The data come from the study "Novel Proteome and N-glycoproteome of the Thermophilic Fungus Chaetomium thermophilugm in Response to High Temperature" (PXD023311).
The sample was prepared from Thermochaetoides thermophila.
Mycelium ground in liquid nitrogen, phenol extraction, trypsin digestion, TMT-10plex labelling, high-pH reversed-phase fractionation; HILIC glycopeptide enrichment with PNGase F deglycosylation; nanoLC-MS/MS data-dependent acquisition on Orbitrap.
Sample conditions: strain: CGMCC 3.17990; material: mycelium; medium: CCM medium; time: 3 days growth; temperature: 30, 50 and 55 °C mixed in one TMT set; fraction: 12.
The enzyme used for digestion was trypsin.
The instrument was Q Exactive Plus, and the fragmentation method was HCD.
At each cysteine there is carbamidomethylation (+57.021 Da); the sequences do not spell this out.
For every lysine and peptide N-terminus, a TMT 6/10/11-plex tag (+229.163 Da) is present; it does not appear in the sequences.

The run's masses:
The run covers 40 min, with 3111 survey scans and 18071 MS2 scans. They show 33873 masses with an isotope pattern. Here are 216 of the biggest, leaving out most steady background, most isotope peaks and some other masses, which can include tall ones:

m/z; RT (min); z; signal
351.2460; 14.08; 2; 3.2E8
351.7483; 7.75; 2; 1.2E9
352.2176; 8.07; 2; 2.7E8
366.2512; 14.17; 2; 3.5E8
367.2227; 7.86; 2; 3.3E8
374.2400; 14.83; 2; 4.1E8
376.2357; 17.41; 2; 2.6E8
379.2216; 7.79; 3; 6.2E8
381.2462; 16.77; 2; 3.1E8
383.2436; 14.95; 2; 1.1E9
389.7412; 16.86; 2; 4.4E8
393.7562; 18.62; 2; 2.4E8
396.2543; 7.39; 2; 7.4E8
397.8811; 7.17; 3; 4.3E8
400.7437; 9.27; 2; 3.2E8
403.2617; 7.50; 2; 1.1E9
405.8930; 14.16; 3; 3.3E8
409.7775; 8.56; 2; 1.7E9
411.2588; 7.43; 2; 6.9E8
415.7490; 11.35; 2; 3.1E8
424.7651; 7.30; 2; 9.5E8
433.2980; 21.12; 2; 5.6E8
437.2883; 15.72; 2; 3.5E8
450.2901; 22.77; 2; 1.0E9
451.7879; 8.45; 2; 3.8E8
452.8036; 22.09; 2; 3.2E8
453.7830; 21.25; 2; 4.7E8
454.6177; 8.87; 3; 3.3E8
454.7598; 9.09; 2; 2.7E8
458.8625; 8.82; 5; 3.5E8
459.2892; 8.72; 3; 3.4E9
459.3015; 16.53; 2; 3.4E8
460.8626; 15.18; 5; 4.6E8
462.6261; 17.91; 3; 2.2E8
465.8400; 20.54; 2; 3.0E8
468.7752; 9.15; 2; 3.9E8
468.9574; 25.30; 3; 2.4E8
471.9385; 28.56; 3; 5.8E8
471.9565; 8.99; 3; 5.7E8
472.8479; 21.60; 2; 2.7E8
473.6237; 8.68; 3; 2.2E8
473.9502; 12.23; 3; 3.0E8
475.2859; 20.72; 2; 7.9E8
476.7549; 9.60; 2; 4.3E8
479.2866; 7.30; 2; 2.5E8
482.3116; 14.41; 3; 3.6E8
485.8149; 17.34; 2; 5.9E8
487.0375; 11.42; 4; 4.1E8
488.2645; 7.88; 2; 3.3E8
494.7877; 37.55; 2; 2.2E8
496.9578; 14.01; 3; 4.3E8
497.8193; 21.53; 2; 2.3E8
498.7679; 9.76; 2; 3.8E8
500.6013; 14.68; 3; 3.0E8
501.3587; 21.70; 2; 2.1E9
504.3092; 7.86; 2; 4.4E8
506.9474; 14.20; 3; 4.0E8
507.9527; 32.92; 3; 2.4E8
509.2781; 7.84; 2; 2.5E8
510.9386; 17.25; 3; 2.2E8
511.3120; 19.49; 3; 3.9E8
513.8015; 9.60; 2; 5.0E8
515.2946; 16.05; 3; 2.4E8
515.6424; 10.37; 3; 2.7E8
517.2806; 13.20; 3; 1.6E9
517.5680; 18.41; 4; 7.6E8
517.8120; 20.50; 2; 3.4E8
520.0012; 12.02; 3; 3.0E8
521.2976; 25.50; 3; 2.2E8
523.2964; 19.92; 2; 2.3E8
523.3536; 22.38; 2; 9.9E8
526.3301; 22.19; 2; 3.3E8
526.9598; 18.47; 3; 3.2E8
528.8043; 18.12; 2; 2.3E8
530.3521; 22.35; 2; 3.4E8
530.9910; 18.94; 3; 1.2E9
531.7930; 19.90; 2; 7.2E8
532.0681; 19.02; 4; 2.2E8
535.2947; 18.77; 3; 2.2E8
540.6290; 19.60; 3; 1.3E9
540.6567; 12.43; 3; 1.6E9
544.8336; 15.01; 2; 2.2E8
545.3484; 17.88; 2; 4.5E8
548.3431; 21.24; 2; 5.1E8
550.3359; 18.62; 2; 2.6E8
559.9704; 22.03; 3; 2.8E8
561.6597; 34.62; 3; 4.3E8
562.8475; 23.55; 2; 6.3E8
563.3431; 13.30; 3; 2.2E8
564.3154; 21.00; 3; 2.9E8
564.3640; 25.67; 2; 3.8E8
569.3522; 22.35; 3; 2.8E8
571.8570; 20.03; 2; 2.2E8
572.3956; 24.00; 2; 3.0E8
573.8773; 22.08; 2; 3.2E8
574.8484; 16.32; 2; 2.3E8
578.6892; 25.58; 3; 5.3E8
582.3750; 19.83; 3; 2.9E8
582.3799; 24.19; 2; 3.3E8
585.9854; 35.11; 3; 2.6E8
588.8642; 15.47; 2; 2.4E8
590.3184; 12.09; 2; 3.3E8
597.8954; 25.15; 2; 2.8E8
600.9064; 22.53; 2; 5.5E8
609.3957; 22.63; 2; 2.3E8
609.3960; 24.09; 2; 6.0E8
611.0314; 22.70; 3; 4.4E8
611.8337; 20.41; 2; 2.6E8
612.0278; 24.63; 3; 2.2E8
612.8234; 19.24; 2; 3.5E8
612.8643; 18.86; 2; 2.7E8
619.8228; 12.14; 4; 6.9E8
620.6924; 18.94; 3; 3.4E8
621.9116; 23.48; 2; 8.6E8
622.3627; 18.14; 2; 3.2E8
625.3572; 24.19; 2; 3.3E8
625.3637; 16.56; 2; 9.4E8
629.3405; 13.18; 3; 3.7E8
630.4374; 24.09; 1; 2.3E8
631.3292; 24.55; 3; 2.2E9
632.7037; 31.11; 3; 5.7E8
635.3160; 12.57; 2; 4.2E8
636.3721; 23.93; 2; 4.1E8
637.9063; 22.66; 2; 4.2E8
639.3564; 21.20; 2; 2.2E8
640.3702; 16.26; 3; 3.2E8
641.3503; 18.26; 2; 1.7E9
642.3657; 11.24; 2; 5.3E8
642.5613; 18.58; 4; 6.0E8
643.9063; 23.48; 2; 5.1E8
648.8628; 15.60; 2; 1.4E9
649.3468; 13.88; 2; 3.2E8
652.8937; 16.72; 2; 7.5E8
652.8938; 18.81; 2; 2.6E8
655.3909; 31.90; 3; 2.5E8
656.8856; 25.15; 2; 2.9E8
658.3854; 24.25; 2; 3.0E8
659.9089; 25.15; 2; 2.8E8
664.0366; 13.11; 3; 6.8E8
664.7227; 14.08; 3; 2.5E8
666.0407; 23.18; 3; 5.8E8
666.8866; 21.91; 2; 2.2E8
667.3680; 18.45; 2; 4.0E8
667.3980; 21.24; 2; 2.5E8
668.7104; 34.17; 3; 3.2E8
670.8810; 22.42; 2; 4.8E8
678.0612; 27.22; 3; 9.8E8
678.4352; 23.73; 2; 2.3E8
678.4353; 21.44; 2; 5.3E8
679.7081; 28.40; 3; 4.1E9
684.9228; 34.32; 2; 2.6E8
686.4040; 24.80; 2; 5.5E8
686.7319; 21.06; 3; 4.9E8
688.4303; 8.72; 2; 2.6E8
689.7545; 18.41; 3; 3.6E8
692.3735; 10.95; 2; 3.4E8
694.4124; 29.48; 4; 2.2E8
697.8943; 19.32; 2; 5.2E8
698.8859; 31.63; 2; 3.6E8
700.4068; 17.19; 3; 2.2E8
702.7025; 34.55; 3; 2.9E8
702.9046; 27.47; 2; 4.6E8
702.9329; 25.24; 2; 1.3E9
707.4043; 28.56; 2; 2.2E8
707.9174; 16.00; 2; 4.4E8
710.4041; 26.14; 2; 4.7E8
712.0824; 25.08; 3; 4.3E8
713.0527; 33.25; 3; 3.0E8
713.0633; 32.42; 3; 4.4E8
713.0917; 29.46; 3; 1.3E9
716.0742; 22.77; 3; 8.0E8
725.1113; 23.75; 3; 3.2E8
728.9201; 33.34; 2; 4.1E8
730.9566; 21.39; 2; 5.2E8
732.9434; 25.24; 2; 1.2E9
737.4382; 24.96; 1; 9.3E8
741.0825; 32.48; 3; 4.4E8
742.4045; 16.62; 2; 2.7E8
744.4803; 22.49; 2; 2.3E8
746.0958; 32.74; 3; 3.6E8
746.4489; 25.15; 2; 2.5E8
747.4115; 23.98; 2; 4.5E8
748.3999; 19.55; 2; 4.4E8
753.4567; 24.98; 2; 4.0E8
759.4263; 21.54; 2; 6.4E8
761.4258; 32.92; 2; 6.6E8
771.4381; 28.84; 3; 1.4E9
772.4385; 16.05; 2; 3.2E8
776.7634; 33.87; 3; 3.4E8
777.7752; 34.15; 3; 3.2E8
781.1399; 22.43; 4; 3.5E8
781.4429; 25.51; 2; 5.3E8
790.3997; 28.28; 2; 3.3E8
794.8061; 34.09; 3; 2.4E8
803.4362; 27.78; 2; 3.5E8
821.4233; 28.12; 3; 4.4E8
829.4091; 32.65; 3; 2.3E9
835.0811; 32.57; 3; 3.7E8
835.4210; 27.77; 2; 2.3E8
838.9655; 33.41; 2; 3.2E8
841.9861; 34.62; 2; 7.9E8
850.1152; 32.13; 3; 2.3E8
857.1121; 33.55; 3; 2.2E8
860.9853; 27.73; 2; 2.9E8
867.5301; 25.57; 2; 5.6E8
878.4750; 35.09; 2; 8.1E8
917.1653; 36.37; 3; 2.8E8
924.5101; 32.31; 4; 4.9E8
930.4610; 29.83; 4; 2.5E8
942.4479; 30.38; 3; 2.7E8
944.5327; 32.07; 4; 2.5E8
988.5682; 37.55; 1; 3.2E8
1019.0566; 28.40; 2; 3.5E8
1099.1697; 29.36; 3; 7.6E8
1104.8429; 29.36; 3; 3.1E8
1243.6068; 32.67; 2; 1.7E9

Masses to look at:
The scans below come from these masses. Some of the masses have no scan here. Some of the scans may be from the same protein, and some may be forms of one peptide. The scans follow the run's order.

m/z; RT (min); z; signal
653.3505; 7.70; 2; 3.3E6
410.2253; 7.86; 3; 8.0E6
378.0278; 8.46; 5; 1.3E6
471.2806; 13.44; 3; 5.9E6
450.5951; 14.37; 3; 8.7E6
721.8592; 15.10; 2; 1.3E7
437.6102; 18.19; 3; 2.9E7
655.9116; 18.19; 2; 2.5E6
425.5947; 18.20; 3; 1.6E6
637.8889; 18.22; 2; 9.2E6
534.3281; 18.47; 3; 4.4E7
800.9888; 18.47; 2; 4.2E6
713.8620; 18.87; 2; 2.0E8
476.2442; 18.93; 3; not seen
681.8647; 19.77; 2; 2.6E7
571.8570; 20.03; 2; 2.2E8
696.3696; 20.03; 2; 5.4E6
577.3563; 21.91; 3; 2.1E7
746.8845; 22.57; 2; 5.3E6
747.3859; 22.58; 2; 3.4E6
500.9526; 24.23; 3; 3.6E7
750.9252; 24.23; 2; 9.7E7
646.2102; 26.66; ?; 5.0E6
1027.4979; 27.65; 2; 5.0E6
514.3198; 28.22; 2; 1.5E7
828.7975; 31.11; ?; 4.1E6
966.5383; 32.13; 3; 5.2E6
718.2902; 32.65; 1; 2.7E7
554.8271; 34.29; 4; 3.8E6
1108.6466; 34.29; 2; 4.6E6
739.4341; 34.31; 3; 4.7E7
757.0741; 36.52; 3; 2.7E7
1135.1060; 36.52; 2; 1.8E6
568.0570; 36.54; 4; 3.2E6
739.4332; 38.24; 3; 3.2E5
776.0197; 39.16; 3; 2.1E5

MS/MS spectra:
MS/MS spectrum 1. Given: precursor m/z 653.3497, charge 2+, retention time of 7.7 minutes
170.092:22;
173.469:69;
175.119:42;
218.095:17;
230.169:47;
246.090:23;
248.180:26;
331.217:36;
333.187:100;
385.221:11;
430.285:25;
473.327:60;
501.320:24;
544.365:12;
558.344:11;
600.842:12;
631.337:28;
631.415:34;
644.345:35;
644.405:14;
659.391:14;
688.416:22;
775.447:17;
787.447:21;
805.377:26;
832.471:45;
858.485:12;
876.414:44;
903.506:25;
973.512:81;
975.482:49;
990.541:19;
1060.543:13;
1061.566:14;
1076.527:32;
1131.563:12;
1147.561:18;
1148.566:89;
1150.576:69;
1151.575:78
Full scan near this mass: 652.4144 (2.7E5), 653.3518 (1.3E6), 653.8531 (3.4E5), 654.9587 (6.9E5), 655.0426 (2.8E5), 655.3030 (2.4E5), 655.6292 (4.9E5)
Top candidate: TVAGTQADSAR
Confidence: 0.99
From: Putative ribosome assembly protein (CTHT_0072720, G0SFZ7, Chaetomium thermophilum)
Explained peaks: 175.119 [y1+]; 230.169 [tag ion]; 331.217 [b1+]; 333.187 [y3+]; 430.285 [b2+]; 473.327 [a3+]; 501.320 [b3+]; 558.344 [b4+]; 644.345 [precursor-H2O++]; 659.391 [b5+]; 787.447 [b6+]; 805.377 [y8+]; 858.485 [b7+]; 876.414 [y9+]; 973.512 [b8+]; 975.482 [y10+]; 1060.543 [b9+]

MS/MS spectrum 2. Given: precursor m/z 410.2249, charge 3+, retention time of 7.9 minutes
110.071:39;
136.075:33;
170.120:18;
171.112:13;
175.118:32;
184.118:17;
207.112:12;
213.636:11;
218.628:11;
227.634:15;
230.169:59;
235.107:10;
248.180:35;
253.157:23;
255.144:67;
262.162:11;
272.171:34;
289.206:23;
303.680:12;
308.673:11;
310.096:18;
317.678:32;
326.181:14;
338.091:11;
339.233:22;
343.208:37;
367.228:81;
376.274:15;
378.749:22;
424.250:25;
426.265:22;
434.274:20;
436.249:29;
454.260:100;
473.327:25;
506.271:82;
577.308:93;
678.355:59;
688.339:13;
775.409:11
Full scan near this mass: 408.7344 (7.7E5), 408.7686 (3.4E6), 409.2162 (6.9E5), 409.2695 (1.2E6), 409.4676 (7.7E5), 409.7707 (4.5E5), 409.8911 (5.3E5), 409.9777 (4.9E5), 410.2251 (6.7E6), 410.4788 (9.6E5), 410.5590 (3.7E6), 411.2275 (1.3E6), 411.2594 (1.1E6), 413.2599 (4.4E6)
Top candidate: HSPTAYAPR
Confidence: 0.99
From: C2H2-type domain-containing protein (CTHT_0025430, G0S5Z1, Chaetomium thermophilum)
Explained peaks: 110.071 [imm H]; 136.075 [imm Y]; 175.118 [y1+]; 184.118 [b1++]; 207.112 [int AY-CO]; 218.628 [b2-H2O++]; 227.634 [b2++]; 230.169 [tag ion]; 235.107 [int AY]; 255.144 [y2-NH3+]; 272.171 [y2+]; 317.678 [b4-H2O++]; 326.181 [y3-NH3+]; 339.233 [a1+]; 343.208 [y3+]; 367.228 [b1+]; 426.265 [a2+]; 436.249 [b2-H2O+]; 454.260 [b2+]; 506.271 [y4+]; 577.308 [y5+]; 678.355 [y6+]; 775.409 [y7+]

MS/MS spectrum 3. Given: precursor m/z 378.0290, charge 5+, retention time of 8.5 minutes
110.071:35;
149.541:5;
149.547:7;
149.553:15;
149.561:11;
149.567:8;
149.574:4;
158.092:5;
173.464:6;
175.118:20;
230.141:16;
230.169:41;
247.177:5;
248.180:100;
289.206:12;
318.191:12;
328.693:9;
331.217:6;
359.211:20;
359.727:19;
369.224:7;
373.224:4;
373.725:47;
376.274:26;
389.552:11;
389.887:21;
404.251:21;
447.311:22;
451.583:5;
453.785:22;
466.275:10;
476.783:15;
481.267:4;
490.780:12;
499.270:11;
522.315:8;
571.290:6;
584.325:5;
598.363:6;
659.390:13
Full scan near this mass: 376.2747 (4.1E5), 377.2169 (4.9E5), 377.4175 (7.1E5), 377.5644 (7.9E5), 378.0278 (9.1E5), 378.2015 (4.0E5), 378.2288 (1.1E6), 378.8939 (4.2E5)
Top candidate: unidentified

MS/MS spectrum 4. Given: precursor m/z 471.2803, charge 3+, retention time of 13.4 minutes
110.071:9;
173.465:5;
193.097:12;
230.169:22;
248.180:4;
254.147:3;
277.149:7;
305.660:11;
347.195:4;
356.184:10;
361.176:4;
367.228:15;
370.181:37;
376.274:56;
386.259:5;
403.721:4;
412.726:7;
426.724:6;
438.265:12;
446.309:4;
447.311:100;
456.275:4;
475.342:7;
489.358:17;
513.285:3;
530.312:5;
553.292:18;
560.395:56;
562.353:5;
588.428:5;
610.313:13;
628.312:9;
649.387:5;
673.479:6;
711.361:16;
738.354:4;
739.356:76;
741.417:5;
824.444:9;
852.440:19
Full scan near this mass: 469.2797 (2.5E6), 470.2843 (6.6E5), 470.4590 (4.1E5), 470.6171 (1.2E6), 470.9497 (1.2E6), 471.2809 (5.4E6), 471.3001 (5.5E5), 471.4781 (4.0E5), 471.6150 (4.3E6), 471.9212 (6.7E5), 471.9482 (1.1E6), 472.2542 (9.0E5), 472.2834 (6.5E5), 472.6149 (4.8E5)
Top candidate: HAN[Deamidated]GEILAK
Confidence: 0.99
From: MMS19 nucleotide excision repair protein (CTHT_0009200, G0S092, Chaetomium thermophilum)
Explained peaks: 110.071 [imm H]; 230.169 [tag ion]; 277.149 [b3++]; 305.660 [b4++]; 361.176 [b5-H2O++]; 367.228 [b1+]; 370.181 [b5++]; 376.274 [y1+]; 426.724 [b6++]; 438.265 [b2+]; 447.311 [y2+]; 553.292 [b3+]; 560.395 [y3+]; 610.313 [b4+]; 673.479 [y4+]; 711.361 [a5+]; 739.356 [b5+]; 824.444 [a6+]; 852.440 [b6+]

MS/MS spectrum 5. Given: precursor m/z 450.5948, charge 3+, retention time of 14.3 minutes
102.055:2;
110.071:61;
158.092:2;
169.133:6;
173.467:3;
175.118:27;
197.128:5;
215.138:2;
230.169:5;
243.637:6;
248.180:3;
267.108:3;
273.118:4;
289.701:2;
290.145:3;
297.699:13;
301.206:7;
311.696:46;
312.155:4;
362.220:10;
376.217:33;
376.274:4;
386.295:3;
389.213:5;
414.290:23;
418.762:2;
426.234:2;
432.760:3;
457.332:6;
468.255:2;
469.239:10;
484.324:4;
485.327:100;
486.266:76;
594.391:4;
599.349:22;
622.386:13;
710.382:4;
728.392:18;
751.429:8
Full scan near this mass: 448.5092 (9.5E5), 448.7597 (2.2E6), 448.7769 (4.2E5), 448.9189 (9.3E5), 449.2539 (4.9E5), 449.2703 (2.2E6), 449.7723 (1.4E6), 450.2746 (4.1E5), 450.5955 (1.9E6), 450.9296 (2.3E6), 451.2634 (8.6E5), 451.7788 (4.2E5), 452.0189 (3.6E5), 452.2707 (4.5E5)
Top candidate: ALAHEIPVDR
Confidence: 0.99
From: PWI domain-containing protein (CTHT_0035420, G0S6S4, Chaetomium thermophilum)
Explained peaks: 102.055 [imm E]; 110.071 [imm H]; 158.092 [y1-NH3+]; 169.133 [int PV-CO]; 175.118 [y1+]; 197.128 [int PV]; 230.169 [tag ion]; 243.637 [y4++]; 267.108 [int HE]; 273.118 [y2-NH3+]; 290.145 [y2+]; 301.206 [b1+]; 311.696 [b4++]; 312.155 [int PVD]; 376.217 [b5++]; 386.295 [a2+]; 389.213 [y3+]; 414.290 [b2+]; 432.760 [b6++]; 457.332 [a3+]; 468.255 [y4-H2O+]; 469.239 [y4-NH3+]; 485.327 [b3+]; 486.266 [y4+]; 594.391 [a4+]; 599.349 [y5+]; 622.386 [b4+]; 710.382 [y6-H2O+]; 728.392 [y6+]; 751.429 [b5+]

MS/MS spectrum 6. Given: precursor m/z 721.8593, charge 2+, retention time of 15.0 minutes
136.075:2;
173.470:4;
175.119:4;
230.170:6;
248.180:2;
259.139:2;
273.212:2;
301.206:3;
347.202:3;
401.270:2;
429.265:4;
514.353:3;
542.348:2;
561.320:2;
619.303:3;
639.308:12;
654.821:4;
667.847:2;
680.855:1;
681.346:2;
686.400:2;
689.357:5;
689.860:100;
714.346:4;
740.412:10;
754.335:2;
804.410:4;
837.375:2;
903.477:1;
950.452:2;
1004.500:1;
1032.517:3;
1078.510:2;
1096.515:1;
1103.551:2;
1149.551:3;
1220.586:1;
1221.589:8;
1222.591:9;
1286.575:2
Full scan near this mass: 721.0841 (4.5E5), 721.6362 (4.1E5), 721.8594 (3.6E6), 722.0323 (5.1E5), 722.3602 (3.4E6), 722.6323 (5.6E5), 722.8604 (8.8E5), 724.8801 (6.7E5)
Top candidate: AQLM[Oxidation]DYEATR
Confidence: 0.99
From: Hydrolase-like protein (CTHT_0049390, G0SB94, Chaetomium thermophilum)
Explained peaks: 136.075 [imm Y]; 175.119 [y1+]; 230.170 [tag ion]; 259.139 [y2-NH3+]; 273.212 [a1+]; 301.206 [b1+]; 347.202 [y3+]; 401.270 [a2+]; 429.265 [b2+]; 514.353 [a3+]; 542.348 [b3+]; 639.308 [y5+]; 689.860 [precursor-CH4SO++]; 740.412 [b5-CH4SO+]; 754.335 [y6+]; 804.410 [b5+]; 837.375 [y7-CH4SO+]; 903.477 [b6-CH4SO+]; 950.452 [b6-NH3+]; 1032.517 [b7-CH4SO+]; 1078.510 [b7-H2O+]; 1096.515 [b7+]; 1103.551 [b8-CH4SO+]; 1149.551 [b8-H2O+]

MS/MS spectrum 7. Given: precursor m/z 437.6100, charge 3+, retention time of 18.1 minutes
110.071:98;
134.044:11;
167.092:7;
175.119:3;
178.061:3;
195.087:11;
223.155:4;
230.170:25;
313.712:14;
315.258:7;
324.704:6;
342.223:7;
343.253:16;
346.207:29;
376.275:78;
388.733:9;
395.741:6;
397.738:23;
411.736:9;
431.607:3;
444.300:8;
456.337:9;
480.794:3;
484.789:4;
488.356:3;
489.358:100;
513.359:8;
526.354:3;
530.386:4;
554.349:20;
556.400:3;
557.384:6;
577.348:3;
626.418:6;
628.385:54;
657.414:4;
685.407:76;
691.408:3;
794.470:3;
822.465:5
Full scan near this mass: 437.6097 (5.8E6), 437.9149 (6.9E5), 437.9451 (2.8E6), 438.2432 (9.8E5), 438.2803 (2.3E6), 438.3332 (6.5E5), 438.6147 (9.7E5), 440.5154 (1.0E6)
Top candidate: LLGDGHLK
Confidence: 0.99
From: protein-ribulosamine 3-kinase (CTHT_0007490, G0RYQ2, Chaetomium thermophilum)
Explained peaks: 110.071 [imm H]; 167.092 [int GH-CO]; 195.087 [int GH]; 230.170 [tag ion]; 313.712 [y3++]; 315.258 [a1+]; 342.223 [y4++]; 343.253 [b1+]; 376.275 [y1+]; 411.736 [b6++]; 431.607 [precursor-H2O+++]; 456.337 [b2+]; 484.789 [y7++]; 489.358 [y2+]; 513.359 [b3+]; 626.418 [y3+]; 628.385 [b4+]; 657.414 [a5+]; 685.407 [b5+]; 794.470 [a6+]; 822.465 [b6+]

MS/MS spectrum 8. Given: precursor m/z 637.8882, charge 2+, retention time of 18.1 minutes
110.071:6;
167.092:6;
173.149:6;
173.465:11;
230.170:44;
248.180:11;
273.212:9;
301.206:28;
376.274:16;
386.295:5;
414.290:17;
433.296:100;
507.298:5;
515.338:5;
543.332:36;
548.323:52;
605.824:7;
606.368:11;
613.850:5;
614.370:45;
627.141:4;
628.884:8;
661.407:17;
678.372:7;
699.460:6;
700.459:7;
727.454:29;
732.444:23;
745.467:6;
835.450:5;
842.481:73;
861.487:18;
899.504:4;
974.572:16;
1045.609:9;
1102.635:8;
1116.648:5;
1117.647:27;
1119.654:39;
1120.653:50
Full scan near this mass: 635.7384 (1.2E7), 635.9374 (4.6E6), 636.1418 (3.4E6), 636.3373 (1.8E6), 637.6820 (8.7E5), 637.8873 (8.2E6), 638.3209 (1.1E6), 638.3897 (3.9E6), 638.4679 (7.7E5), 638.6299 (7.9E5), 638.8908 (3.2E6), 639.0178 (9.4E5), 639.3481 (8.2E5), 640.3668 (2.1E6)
Top candidate: ALEAIN[Deamidated]GK
Confidence: 0.99
From: C2H2-type domain-containing protein (CTHT_0054450, G0SBQ9, Chaetomium thermophilum)
Explained peaks: 230.170 [tag ion]; 273.212 [a1+]; 301.206 [b1+]; 376.274 [y1+]; 386.295 [a2+]; 414.290 [b2+]; 433.296 [y2+]; 515.338 [a3+]; 543.332 [b3+]; 548.323 [y3+]; 614.370 [b4+]; 628.884 [precursor-H2O++]; 661.407 [y4+]; 699.460 [a5+]; 727.454 [b5+]; 732.444 [y5+]; 842.481 [b6+]; 861.487 [y6+]; 899.504 [b7+]; 974.572 [y7+]

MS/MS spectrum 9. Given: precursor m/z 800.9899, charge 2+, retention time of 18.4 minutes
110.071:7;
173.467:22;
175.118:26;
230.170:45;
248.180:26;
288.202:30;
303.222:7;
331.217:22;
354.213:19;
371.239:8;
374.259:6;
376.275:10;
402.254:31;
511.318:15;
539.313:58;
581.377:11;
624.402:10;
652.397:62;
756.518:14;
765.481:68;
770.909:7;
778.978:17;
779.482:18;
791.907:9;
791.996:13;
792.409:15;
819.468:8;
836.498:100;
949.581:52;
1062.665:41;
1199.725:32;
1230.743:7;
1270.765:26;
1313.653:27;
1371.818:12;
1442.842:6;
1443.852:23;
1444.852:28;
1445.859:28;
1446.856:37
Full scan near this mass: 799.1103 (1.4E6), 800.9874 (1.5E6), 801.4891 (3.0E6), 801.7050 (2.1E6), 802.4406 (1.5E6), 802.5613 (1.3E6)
Top candidate: TAHIIPGTPLPVR
Confidence: 0.99
From: Large ribosomal subunit protein uL11m (CTHT_0031410, G0S4L3, Chaetomium thermophilum)
Explained peaks: 110.071 [imm H]; 175.118 [y1+]; 230.170 [tag ion]; 303.222 [a1+]; 331.217 [b1+]; 354.213 [y3-NH3+]; 371.239 [y3+]; 374.259 [a2+]; 402.254 [b2+]; 511.318 [a3+]; 539.313 [b3+]; 581.377 [y5+]; 624.402 [a4+]; 652.397 [b4+]; 765.481 [b5+]; 819.468 [y8-NH3+]; 836.498 [y8+]; 949.581 [y9+]; 1062.665 [y10+]; 1199.725 [y11+]; 1230.743 [b10+]; 1270.765 [y12+]

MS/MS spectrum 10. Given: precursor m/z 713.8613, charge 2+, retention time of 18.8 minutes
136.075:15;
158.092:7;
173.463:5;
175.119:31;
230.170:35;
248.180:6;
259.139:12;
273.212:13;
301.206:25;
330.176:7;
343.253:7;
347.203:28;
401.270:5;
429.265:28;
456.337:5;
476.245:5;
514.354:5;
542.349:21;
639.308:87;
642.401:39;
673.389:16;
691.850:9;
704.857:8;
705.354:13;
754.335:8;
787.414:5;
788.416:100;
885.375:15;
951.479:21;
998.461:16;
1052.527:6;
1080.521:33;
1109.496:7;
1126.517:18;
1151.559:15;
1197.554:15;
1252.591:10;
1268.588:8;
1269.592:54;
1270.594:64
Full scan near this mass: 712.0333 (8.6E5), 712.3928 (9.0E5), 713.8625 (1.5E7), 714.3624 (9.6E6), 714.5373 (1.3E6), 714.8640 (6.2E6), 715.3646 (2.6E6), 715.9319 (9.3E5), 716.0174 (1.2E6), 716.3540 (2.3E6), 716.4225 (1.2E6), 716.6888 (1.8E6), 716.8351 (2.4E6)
Compared with scan 6, this peptide measures about 16.00 Da lighter. Shared peaks include scan 6's b1+, b2+, b3+, y1+, y3+, y5+ and y6+. Shifted by that mass: scan 6's b5+ to 788.416, b7+ to 1080.521.
Top candidate: AQLMDYEATR
Confidence: 0.99
From: Hydrolase-like protein (CTHT_0049390, G0SB94, Chaetomium thermophilum)
Explained peaks: 136.075 [imm Y]; 158.092 [y1-NH3+]; 175.119 [y1+]; 230.170 [tag ion]; 259.139 [y2-NH3+]; 273.212 [a1+]; 301.206 [b1+]; 330.176 [y3-NH3+]; 347.203 [y3+]; 401.270 [a2+]; 429.265 [b2+]; 476.245 [y4+]; 514.354 [a3+]; 542.349 [b3+]; 639.308 [y5+]; 673.389 [b4+]; 704.857 [precursor-H2O++]; 705.354 [precursor-NH3++]; 754.335 [y6+]; 788.416 [b5+]; 885.375 [y7+]; 951.479 [b6+]; 998.461 [y8+]; 1052.527 [a7+]; 1080.521 [b7+]; 1109.496 [y9-NH3+]; 1126.517 [y9+]; 1151.559 [b8+]

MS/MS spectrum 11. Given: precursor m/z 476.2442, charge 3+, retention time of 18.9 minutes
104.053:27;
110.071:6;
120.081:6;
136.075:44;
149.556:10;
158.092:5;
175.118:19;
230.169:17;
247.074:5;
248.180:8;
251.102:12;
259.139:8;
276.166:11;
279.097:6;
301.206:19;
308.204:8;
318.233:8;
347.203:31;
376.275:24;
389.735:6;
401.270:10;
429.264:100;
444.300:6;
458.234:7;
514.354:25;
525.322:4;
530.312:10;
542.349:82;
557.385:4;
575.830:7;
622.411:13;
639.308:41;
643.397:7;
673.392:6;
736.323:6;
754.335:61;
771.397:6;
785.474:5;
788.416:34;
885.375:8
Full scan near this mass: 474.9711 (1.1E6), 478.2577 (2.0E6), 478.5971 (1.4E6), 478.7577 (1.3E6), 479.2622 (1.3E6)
Same neutral mass as scan 10, in a different charge state and at about the same time. The peaks in common include scan 10's b3+, b4+, b5+, y1+, y3+, y5+, y6+ and y7+.
Top candidate: AQLMDYEATR
Confidence: 0.99
From: Hydrolase-like protein (CTHT_0049390, G0SB94, Chaetomium thermophilum)
Explained peaks: 104.053 [imm M]; 136.075 [imm Y]; 158.092 [y1-NH3+]; 175.118 [y1+]; 230.169 [tag ion]; 247.074 [int MD]; 251.102 [int DY-CO]; 259.139 [y2-NH3+]; 276.166 [y2+]; 279.097 [int DY]; 301.206 [b1+]; 347.203 [y3+]; 401.270 [a2+]; 429.264 [b2+]; 458.234 [y4-H2O+]; 514.354 [a3+]; 525.322 [b3-NH3+]; 542.349 [b3+]; 639.308 [y5+]; 673.392 [b4+]; 736.323 [y6-H2O+]; 754.335 [y6+]; 788.416 [b5+]; 885.375 [y7+]

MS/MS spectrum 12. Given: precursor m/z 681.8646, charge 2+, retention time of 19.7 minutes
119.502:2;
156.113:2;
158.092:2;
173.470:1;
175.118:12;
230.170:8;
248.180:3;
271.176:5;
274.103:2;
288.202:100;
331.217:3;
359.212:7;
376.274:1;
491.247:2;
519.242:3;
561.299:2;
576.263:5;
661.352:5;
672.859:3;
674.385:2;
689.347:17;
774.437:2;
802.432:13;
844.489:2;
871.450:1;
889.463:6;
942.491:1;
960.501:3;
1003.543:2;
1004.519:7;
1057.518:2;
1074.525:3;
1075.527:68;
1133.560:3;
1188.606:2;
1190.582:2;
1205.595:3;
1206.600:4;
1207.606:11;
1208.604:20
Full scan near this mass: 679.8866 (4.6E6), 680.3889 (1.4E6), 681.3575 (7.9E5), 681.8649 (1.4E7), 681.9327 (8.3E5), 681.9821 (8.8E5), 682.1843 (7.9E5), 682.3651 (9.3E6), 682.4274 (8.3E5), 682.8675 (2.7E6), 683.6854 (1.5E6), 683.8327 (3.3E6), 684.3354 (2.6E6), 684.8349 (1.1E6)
Top candidate: ECGLISADIR
Confidence: 0.99
From: chitinase (CTHT_0012900, G0S1A4, Chaetomium thermophilum)
Explained peaks: 158.092 [y1-NH3+]; 175.118 [y1+]; 230.170 [tag ion]; 271.176 [y2-NH3+]; 274.103 [int SAD]; 288.202 [y2+]; 331.217 [a1+]; 359.212 [b1+]; 491.247 [a2+]; 519.242 [b2+]; 561.299 [y5+]; 576.263 [b3+]; 661.352 [a4+]; 672.859 [precursor-H2O++]; 674.385 [y6+]; 689.347 [b4+]; 774.437 [a5+]; 802.432 [b5+]; 844.489 [y8+]; 871.450 [b6-H2O+]; 889.463 [b6+]; 942.491 [b7-H2O+]; 960.501 [b7+]; 1004.519 [y9+]; 1057.518 [b8-H2O+]; 1075.527 [b8+]; 1188.606 [b9+]

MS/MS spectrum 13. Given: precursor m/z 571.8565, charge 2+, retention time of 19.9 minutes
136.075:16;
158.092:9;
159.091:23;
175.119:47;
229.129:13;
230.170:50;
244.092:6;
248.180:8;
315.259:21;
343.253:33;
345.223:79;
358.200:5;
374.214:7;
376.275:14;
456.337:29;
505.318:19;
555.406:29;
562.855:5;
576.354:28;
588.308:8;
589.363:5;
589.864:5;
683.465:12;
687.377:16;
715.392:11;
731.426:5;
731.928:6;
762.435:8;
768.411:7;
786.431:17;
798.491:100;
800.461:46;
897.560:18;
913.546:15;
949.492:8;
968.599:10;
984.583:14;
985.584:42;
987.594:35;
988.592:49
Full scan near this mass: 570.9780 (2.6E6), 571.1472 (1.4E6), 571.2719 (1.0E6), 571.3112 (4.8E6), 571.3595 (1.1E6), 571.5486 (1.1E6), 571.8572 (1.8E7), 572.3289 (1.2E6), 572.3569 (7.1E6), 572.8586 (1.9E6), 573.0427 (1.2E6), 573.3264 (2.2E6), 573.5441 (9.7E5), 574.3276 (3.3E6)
Top candidate: ILVQDVAR
Confidence: 0.99
From: Proteasome subunit alpha type (CTHT_0013890, G0S1K1, Chaetomium thermophilum)
Explained peaks: 158.092 [y1-NH3+]; 175.119 [y1+]; 229.129 [y2-NH3+]; 230.170 [tag ion]; 244.092 [int QD]; 315.259 [a1+]; 343.253 [b1+]; 345.223 [y3+]; 456.337 [b2+]; 555.406 [b3+]; 562.855 [precursor-H2O++]; 588.308 [y5+]; 683.465 [b4+]; 687.377 [y6+]; 798.491 [b5+]; 800.461 [y7+]; 897.560 [b6+]; 968.599 [b7+]

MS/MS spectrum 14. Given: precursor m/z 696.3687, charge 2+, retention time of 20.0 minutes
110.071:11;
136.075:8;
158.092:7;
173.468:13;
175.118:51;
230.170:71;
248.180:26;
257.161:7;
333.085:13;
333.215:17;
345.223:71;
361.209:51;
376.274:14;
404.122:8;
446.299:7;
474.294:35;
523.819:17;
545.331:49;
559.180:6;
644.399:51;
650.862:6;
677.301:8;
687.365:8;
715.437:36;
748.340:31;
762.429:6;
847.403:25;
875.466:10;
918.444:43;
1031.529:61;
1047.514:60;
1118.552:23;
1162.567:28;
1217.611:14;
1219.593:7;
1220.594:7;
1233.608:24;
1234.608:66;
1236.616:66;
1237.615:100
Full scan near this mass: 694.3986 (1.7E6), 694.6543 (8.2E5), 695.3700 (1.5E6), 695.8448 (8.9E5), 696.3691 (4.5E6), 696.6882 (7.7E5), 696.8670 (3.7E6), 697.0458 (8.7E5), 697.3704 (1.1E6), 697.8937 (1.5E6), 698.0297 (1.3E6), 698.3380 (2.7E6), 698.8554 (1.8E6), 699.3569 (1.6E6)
Top candidate: MLAVACGDAVR
Confidence: 0.99
From: MMS19 nucleotide excision repair protein (CTHT_0009200, G0S092, Chaetomium thermophilum)
Explained peaks: 158.092 [y1-NH3+]; 175.118 [y1+]; 230.170 [tag ion]; 257.161 [y2-NH3+]; 333.085 [int CGD]; 333.215 [a1+]; 345.223 [y3+]; 361.209 [b1+]; 404.122 [int ACGD]; 446.299 [a2+]; 474.294 [b2+]; 545.331 [b3+]; 644.399 [b4+]; 677.301 [y6+]; 687.365 [precursor-H2O++]; 715.437 [b5+]; 748.340 [y7+]; 847.403 [y8+]; 875.466 [b6+]; 918.444 [y9+]; 1031.529 [y10+]; 1047.514 [b8+]; 1118.552 [b9+]; 1217.611 [b10+]

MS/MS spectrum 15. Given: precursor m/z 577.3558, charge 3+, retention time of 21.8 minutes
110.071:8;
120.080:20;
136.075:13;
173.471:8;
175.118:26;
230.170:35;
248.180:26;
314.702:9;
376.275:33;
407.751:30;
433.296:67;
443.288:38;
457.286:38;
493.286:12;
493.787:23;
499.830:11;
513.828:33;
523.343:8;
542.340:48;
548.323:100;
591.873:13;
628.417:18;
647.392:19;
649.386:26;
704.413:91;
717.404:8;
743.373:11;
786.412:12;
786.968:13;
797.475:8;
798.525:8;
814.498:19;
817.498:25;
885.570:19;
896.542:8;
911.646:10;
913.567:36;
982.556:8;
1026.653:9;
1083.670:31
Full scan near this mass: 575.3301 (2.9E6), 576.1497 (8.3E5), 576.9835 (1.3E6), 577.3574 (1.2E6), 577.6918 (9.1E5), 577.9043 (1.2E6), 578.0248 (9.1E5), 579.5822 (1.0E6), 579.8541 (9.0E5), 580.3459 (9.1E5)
Top candidate: RIEVSVLGVDGK
Confidence: 0.99
From: Hydrolase-like protein (CTHT_0049390, G0SB94, Chaetomium thermophilum)
Explained peaks: 230.170 [tag ion]; 314.702 [b3++]; 376.275 [y1+]; 407.751 [b5++]; 433.296 [y2+]; 457.286 [b6++]; 493.787 [y8-NH3++]; 513.828 [b7++]; 542.340 [b8++]; 548.323 [y3+]; 591.873 [b9++]; 647.392 [y4+]; 649.386 [b10++]; 704.413 [y5+]; 797.475 [b5-NH3+]; 814.498 [b5+]; 817.498 [y6+]; 885.570 [a6+]; 896.542 [b6-NH3+]; 913.567 [b6+]; 1026.653 [b7+]; 1083.670 [b8+]

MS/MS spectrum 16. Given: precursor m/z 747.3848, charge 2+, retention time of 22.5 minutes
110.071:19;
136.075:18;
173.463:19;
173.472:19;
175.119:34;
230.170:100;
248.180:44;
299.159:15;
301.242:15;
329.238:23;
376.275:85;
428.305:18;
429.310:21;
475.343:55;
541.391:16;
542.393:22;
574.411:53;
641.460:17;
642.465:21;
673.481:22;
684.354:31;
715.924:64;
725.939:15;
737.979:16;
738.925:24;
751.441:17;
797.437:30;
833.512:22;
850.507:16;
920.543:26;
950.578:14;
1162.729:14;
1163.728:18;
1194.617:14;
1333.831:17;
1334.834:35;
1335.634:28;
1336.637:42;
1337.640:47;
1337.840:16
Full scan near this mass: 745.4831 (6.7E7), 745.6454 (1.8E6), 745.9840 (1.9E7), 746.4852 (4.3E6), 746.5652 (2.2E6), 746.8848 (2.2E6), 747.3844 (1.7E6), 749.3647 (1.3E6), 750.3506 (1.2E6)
Top candidate: GSYFIYGATER with an M+1 precursor
Confidence: 0.60
From: Ubiquinol-cytochrome c chaperone domain-containing protein (CTHT_0025120, G0S5Q7, Chaetomium thermophilum), if the peptide is right
Explained peaks: 136.075 [imm Y]; 175.119 [y1+]; 230.170 [tag ion]; 684.354 [b4+]; 797.437 [b5+]

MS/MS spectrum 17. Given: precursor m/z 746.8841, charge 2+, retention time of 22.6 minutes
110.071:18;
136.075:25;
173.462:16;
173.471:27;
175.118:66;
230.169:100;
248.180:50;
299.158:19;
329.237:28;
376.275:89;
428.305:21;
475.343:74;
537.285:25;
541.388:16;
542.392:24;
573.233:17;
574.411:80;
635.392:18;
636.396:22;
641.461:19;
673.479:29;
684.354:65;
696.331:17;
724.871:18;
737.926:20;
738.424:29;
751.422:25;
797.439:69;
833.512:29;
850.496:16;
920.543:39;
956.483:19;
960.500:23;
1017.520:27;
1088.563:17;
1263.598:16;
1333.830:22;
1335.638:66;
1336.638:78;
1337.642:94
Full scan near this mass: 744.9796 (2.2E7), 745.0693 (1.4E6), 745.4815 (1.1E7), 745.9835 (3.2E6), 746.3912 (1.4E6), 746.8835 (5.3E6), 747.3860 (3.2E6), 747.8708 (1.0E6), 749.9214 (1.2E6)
Top candidate: GSYFIYGATER
Confidence: 0.99
From: Ubiquinol-cytochrome c chaperone domain-containing protein (CTHT_0025120, G0S5Q7, Chaetomium thermophilum)
Explained peaks: 136.075 [imm Y]; 175.118 [y1+]; 230.169 [tag ion]; 537.285 [b3+]; 684.354 [b4+]; 696.331 [y6+]; 797.439 [b5+]; 956.483 [y8+]; 960.500 [b6+]; 1017.520 [b7+]; 1088.563 [b8+]

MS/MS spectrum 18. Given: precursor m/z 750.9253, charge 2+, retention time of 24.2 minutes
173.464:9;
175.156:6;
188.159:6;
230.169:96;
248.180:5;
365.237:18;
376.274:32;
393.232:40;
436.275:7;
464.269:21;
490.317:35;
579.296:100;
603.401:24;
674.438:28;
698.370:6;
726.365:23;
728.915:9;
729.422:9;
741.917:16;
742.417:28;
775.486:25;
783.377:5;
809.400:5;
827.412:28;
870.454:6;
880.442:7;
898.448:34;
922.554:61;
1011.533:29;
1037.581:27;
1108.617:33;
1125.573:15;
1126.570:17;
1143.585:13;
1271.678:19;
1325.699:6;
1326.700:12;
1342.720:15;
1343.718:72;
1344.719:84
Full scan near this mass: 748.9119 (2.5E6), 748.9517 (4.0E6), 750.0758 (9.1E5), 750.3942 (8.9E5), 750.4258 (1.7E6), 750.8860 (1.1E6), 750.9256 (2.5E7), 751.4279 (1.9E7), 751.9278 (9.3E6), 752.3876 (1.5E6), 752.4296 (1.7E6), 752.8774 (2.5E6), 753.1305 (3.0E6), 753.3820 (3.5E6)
Top candidate: YADFTALNK
Confidence: 0.99
From: Hydrolase-like protein (CTHT_0049390, G0SB94, Chaetomium thermophilum)
Explained peaks: 230.169 [tag ion]; 365.237 [a1+]; 376.274 [y1+]; 393.232 [b1+]; 436.275 [a2+]; 464.269 [b2+]; 490.317 [y2+]; 579.296 [b3+]; 603.401 [y3+]; 674.438 [y4+]; 698.370 [a4+]; 726.365 [b4+]; 741.917 [precursor-H2O++]; 742.417 [precursor-NH3++]; 775.486 [y5+]; 809.400 [b5-H2O+]; 827.412 [b5+]; 870.454 [a6+]; 880.442 [b6-H2O+]; 898.448 [b6+]; 922.554 [y6+]; 1011.533 [b7+]; 1037.581 [y7+]; 1108.617 [y8+]; 1125.573 [b8+]; 1126.570 [b8+ M+1]

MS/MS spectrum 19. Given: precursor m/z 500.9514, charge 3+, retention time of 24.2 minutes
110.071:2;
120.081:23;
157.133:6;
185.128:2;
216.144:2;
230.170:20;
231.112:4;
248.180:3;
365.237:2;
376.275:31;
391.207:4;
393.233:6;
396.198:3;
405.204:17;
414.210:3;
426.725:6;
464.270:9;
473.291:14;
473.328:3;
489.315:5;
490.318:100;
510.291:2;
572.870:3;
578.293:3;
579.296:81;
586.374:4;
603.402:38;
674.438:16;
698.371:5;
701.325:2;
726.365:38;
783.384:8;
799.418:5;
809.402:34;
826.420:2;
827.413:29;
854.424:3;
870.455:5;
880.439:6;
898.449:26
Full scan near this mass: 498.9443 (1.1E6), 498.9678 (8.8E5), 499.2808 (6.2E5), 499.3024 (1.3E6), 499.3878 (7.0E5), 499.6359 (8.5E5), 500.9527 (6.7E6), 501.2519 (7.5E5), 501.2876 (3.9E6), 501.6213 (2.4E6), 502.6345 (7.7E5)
The same neutral mass as scan 18, in a different charge state and at about the same time. Shared peaks include that scan's b3+, b4+, b5+, b6+, y1+, y2+, y3+ and y4+.
Top candidate: YADFTALNK
Confidence: 0.99
From: Hydrolase-like protein (CTHT_0049390, G0SB94, Chaetomium thermophilum)
Explained peaks: 120.081 [imm F]; 157.133 [int AL-CO]; 185.128 [int AL]; 230.170 [tag ion]; 365.237 [a1+]; 376.275 [y1+]; 393.233 [b1+]; 464.270 [b2+]; 473.291 [y2-NH3+]; 490.318 [y2+]; 510.291 [y7-H2O++]; 579.296 [b3+]; 586.374 [y3-NH3+]; 603.402 [y3+]; 674.438 [y4+]; 698.371 [a4+]; 726.365 [b4+]; 799.418 [a5+]; 809.402 [b5-H2O+]; 827.413 [b5+]; 870.455 [a6+]; 880.439 [b6-H2O+]; 898.449 [b6+]

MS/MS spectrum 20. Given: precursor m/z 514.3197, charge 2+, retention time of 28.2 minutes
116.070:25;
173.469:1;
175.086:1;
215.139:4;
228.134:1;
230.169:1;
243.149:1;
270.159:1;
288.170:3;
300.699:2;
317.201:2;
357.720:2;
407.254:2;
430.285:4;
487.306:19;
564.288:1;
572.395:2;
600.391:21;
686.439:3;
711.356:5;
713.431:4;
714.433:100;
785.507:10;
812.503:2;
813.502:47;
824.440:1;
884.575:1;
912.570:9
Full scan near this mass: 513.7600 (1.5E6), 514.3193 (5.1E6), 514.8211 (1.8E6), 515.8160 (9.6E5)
Top candidate: SIGINVVP
Confidence: 0.98
From: Large ribosomal subunit protein uL11m (CTHT_0031410, G0S4L3, Chaetomium thermophilum)
Explained peaks: 116.070 [y1+]; 215.139 [y2+]; 228.134 [int IN]; 230.169 [tag ion]; 317.201 [b1+]; 430.285 [b2+]; 487.306 [b3+]; 572.395 [a4+]; 600.391 [b4+]; 686.439 [a5+]; 714.433 [b5+]; 785.507 [a6+]; 813.502 [b6+]; 884.575 [a7+]; 912.570 [b7+]

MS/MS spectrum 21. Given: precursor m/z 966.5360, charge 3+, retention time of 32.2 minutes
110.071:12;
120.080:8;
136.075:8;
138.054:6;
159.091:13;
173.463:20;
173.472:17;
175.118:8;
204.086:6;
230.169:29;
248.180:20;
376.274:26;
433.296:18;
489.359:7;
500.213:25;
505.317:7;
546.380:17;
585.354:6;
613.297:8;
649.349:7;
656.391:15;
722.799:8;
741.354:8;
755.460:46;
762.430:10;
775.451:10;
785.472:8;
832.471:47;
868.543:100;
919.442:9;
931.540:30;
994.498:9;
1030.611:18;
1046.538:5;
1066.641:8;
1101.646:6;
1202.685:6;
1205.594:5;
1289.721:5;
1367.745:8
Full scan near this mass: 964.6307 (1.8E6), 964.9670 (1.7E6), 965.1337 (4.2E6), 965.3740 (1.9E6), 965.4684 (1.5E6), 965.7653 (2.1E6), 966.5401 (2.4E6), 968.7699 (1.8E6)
Top candidate: AGQVAVIPTWDLQSTAVVGNDLGK
Confidence: 0.99
From: Hydrolase-like protein (CTHT_0049390, G0SB94, Chaetomium thermophilum)
Explained peaks: 159.091 [imm W]; 230.169 [tag ion]; 376.274 [y1+]; 433.296 [y2+]; 500.213 [int PTWD]; 546.380 [y3+]; 585.354 [b4+]; 613.297 [int PTWDL]; 656.391 [b5+]; 741.354 [int PTWDLQ]; 755.460 [b6+]; 775.451 [y5+]; 832.471 [y6+]; 868.543 [b7+]; 931.540 [y7+]; 1030.611 [y8+]; 1066.641 [b9+]; 1101.646 [y9+]; 1202.685 [y10+]; 1289.721 [y11+]; 1367.745 [b11+]

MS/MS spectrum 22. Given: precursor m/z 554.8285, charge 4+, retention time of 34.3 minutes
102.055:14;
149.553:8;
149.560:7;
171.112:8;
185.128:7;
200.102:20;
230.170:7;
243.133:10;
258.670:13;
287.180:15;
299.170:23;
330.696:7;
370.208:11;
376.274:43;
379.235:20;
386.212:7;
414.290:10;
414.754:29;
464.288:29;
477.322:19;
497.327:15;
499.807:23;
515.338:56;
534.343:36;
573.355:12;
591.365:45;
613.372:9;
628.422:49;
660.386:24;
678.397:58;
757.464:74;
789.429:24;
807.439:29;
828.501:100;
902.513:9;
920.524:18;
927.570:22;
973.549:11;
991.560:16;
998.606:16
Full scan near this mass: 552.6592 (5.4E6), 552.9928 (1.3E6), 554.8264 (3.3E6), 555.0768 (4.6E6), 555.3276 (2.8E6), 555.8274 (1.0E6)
Top candidate: AITIEAVAQVALESGGTK
Confidence: 0.99
From: Hydrolase-like protein (CTHT_0049390, G0SB94, Chaetomium thermophilum)
Explained peaks: 102.055 [imm E]; 171.112 [int AV]; 185.128 [int AL]; 200.102 [int AQ]; 230.170 [tag ion]; 243.133 [int IE]; 258.670 [y3-H2O++]; 287.180 [y4-H2O++]; 299.170 [int VAQ]; 330.696 [y5-H2O++]; 370.208 [int AVAQ]; 376.274 [y1+]; 414.290 [b2+]; 477.322 [y2+]; 497.327 [b3-H2O+]; 515.338 [b3+]; 534.343 [y3+]; 573.355 [y4-H2O+]; 591.365 [y4+]; 628.422 [b4+]; 660.386 [y5-H2O+]; 678.397 [y5+]; 757.464 [b5+]; 789.429 [y6-H2O+]; 807.439 [y6+]; 828.501 [b6+]; 902.513 [y7-H2O+]; 920.524 [y7+]; 927.570 [b7+]; 973.549 [y8-H2O+]; 991.560 [y8+]; 998.606 [b8+]

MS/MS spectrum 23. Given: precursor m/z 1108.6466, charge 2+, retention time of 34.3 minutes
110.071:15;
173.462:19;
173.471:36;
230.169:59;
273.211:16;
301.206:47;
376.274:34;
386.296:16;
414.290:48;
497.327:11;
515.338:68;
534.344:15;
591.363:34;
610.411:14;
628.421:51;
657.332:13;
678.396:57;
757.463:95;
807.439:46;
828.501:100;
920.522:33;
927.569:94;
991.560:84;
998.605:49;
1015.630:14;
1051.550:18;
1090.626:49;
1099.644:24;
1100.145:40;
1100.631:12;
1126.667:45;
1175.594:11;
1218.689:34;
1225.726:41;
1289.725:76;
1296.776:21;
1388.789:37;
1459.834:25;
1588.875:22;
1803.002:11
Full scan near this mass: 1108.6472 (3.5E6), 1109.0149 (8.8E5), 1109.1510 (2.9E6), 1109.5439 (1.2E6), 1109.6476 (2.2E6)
The same neutral mass as scan 22, in a different charge state and at about the same time. The peaks in common include that scan's b8+, y1+, y3+, y4+, y5+, y6+, y7+ and y8+.
Top candidate: AITIEAVAQVALESGGTK
Confidence: 0.99
From: Hydrolase-like protein (CTHT_0049390, G0SB94, Chaetomium thermophilum)
Explained peaks: 230.169 [tag ion]; 273.211 [a1+]; 301.206 [b1+]; 376.274 [y1+]; 386.296 [a2+]; 414.290 [b2+]; 497.327 [b3-H2O+]; 515.338 [b3+]; 534.344 [y3+]; 591.363 [y4+]; 610.411 [b4-H2O+]; 628.421 [b4+]; 678.396 [y5+]; 757.463 [b5+]; 807.439 [y6+]; 828.501 [b6+]; 920.522 [y7+]; 927.569 [b7+]; 991.560 [y8+]; 998.605 [b8+]; 1090.626 [y9+]; 1099.644 [precursor-H2O++]; 1100.145 [precursor-H2O++ M+1]; 1126.667 [b9+]; 1218.689 [y10+]; 1225.726 [b10+]; 1289.725 [y11+]; 1296.776 [b11+]; 1388.789 [y12+]; 1459.834 [y13+]; 1588.875 [y14+]; 1803.002 [y16+]

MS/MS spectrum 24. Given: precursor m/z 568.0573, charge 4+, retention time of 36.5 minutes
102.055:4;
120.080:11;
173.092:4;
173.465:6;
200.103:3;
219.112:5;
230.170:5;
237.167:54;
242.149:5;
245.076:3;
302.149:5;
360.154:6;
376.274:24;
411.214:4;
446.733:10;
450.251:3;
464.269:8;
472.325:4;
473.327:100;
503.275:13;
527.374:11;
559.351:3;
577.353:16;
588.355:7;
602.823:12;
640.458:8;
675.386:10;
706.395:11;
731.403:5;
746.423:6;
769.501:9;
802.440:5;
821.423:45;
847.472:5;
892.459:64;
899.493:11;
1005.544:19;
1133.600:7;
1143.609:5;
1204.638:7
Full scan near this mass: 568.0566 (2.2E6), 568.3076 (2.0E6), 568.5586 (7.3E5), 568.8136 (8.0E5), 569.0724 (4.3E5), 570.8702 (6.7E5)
Top candidate: FSLEDALQAFATASDPK
Confidence: 0.99
From: L-arabinitol 4-dehydrogenase (CTHT_0058340, G0SCT3, Chaetomium thermophilum)
Explained peaks: 102.055 [imm E]; 120.080 [imm F]; 173.092 [int AT]; 200.103 [int QA]; 219.112 [int AF]; 230.170 [tag ion]; 237.167 [y2++]; 242.149 [int LQ]; 245.076 [int ED]; 376.274 [y1+]; 464.269 [b2+]; 473.327 [y2+]; 577.353 [b3+]; 588.355 [y3+]; 675.386 [y4+]; 706.395 [b4+]; 746.423 [y5+]; 821.423 [b5+]; 847.472 [y6+]; 892.459 [b6+]; 1005.544 [b7+]; 1133.600 [b8+]; 1204.638 [b9+]

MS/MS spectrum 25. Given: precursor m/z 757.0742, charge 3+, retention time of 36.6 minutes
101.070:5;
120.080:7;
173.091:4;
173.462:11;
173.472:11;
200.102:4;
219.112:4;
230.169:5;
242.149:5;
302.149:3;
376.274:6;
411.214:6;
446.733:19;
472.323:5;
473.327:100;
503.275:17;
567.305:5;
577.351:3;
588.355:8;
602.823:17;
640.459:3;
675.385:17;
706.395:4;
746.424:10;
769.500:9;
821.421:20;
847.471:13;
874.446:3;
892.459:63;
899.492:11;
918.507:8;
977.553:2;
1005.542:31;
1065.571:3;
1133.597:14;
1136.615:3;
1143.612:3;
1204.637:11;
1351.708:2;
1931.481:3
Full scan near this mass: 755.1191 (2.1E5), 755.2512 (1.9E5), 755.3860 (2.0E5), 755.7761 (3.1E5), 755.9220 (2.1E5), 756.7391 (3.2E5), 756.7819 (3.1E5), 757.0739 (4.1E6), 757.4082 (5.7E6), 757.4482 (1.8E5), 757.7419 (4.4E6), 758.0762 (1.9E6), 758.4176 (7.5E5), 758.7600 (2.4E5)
The same neutral mass as scan 24, in a different charge state and at about the same time. Recurring here: scan 24's b8+, b9+, y1+, y2+, y3+, y4+, y5+ and y6+.
Top candidate: FSLEDALQAFATASDPK
Confidence: 0.99
From: L-arabinitol 4-dehydrogenase (CTHT_0058340, G0SCT3, Chaetomium thermophilum)
Explained peaks: 101.070 [imm Q]; 120.080 [imm F]; 173.091 [int AT]; 200.102 [int QA]; 219.112 [int AF]; 230.169 [tag ion]; 242.149 [int LQ]; 376.274 [y1+]; 473.327 [y2+]; 577.351 [b3+]; 588.355 [y3+]; 675.385 [y4+]; 706.395 [b4+]; 746.424 [y5+]; 821.421 [b5+]; 847.471 [y6+]; 874.446 [b6-H2O+]; 892.459 [b6+]; 918.507 [y7+]; 977.553 [a7+]; 1005.542 [b7+]; 1065.571 [y8+]; 1133.597 [b8+]; 1136.615 [y9+]; 1204.637 [b9+]; 1351.708 [b10+]

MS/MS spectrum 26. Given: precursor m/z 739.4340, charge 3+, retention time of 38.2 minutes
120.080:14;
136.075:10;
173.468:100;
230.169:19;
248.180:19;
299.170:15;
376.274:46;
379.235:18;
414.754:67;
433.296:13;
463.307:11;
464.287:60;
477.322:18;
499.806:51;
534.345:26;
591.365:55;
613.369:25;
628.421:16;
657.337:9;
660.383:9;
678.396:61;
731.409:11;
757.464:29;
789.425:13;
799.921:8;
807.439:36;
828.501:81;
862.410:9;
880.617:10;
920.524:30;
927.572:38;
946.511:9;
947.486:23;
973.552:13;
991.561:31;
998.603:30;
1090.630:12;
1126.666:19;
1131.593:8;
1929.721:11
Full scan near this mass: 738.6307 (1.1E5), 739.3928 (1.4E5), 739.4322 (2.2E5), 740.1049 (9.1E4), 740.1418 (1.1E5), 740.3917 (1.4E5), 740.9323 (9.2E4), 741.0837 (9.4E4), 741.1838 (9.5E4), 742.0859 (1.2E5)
The same neutral mass as scan 23, at another charge, but 4 min later. The peaks in common include scan 23's y1+, y3+, y4+, y5+, y6+, y7+, y8+ and y9+.
Top candidate: AITIEAVAQVALESGGTK
Confidence: 0.99
From: Hydrolase-like protein (CTHT_0049390, G0SB94, Chaetomium thermophilum)
Explained peaks: 230.169 [tag ion]; 299.170 [int VAQ]; 376.274 [y1+]; 477.322 [y2+]; 534.345 [y3+]; 591.365 [y4+]; 628.421 [b4+]; 660.383 [y5-H2O+]; 678.396 [y5+]; 757.464 [b5+]; 789.425 [y6-H2O+]; 807.439 [y6+]; 828.501 [b6+]; 920.524 [y7+]; 927.572 [b7+]; 973.552 [y8-H2O+]; 991.561 [y8+]; 998.603 [b8+]; 1090.630 [y9+]; 1126.666 [b9+]

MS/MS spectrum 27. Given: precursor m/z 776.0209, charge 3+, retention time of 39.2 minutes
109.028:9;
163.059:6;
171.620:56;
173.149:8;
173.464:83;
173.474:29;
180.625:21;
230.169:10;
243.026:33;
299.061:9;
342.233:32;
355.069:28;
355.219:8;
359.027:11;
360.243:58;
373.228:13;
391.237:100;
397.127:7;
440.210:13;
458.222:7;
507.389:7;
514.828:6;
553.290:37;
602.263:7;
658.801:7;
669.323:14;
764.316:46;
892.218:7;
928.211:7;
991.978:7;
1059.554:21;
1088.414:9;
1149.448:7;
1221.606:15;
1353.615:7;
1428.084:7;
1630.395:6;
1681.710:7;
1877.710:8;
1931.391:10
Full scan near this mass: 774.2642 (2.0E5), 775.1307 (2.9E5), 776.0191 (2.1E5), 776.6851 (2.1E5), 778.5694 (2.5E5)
Top candidate: none found

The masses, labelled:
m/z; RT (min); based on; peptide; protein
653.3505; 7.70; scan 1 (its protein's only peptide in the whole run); TVAGTQADSAR; Putative ribosome assembly protein (G0SFZ7) (rests on one peptide)
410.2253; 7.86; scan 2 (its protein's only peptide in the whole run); HSPTAYAPR; C2H2-type domain-containing protein (G0S5Z1) (rests on one peptide)
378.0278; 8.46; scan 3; unknown; -
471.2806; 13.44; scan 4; HAN[Deamidated]GEILAK; MMS19 nucleotide excision repair protein (G0S092)
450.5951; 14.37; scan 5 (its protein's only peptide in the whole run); ALAHEIPVDR; PWI domain-containing protein (G0S6S4) (rests on one peptide)
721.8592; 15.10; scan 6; AQLM[Oxidation]DYEATR; Hydrolase-like protein (G0SB94)
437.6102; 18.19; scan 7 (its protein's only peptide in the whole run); LLGDGHLK; protein-ribulosamine 3-kinase (G0RYQ2) (rests on one peptide)
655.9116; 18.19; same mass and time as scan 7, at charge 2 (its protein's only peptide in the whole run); LLGDGHLK; protein-ribulosamine 3-kinase (G0RYQ2) (rests on one peptide)
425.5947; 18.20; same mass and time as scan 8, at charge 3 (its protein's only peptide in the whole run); ALEAIN[Deamidated]GK; C2H2-type domain-containing protein (G0SBQ9) (rests on one peptide)
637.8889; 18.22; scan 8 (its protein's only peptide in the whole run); ALEAIN[Deamidated]GK; C2H2-type domain-containing protein (G0SBQ9) (rests on one peptide)
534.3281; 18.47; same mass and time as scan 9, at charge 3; TAHIIPGTPLPVR; Large ribosomal subunit protein uL11m (G0S4L3)
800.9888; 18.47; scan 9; TAHIIPGTPLPVR; Large ribosomal subunit protein uL11m (G0S4L3)
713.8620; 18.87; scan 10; AQLMDYEATR; Hydrolase-like protein (G0SB94)
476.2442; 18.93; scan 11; AQLMDYEATR; Hydrolase-like protein (G0SB94)
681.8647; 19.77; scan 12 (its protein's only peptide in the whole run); ECGLISADIR; chitinase (G0S1A4) (rests on one peptide)
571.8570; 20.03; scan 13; ILVQDVAR; Proteasome subunit alpha type (G0S1K1)
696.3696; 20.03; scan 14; MLAVACGDAVR; MMS19 nucleotide excision repair protein (G0S092)
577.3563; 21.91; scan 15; RIEVSVLGVDGK; Hydrolase-like protein (G0SB94)
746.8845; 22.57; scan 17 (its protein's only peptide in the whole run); GSYFIYGATER; Ubiquinol-cytochrome c chaperone domain-containing protein (G0S5Q7) (rests on one peptide)
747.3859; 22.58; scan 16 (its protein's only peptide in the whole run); GSYFIYGATER with an M+1 precursor (uncertain); Ubiquinol-cytochrome c chaperone domain-containing protein (G0S5Q7), if the peptide is right (rests on one peptide)
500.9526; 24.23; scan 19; YADFTALNK; Hydrolase-like protein (G0SB94)
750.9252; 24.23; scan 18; YADFTALNK; Hydrolase-like protein (G0SB94)
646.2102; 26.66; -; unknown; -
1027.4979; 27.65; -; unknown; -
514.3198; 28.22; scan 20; SIGINVVP; Large ribosomal subunit protein uL11m (G0S4L3)
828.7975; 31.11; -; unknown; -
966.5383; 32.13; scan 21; AGQVAVIPTWDLQSTAVVGNDLGK; Hydrolase-like protein (G0SB94)
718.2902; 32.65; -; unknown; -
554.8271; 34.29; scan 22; AITIEAVAQVALESGGTK; Hydrolase-like protein (G0SB94)
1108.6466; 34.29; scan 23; AITIEAVAQVALESGGTK; Hydrolase-like protein (G0SB94)
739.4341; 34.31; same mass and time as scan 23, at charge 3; AITIEAVAQVALESGGTK; Hydrolase-like protein (G0SB94)
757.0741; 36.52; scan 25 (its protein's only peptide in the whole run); FSLEDALQAFATASDPK; L-arabinitol 4-dehydrogenase (G0SCT3) (rests on one peptide)
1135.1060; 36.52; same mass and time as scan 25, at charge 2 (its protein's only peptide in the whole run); FSLEDALQAFATASDPK; L-arabinitol 4-dehydrogenase (G0SCT3) (rests on one peptide)
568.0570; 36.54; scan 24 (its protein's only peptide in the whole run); FSLEDALQAFATASDPK; L-arabinitol 4-dehydrogenase (G0SCT3) (rests on one peptide)
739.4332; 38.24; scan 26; AITIEAVAQVALESGGTK; Hydrolase-like protein (G0SB94)
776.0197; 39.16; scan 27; unknown; -

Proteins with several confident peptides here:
- Scans 4 and 14: 2 peptides of MMS19 nucleotide excision repair protein (CTHT_0009200, G0S092, Chaetomium thermophilum). These scans cover residues 1008-1016 and 1201-1211 of its 1228 residues.
- Scans 6, 10, 11, 15, 18, 19, 21, 22, 23 and 26: 5 peptides of Hydrolase-like protein (CTHT_0049390, G0SB94, Chaetomium thermophilum). These scans cover residues 28-51, 245-262, 606-615, 707-718 and 794-802 of its 897 residues.
- Scans 9 and 20: 2 peptides of Large ribosomal subunit protein uL11m (CTHT_0031410, G0S4L3, Chaetomium thermophilum). These scans cover residues 52-64 and 150-157 of its 157 residues.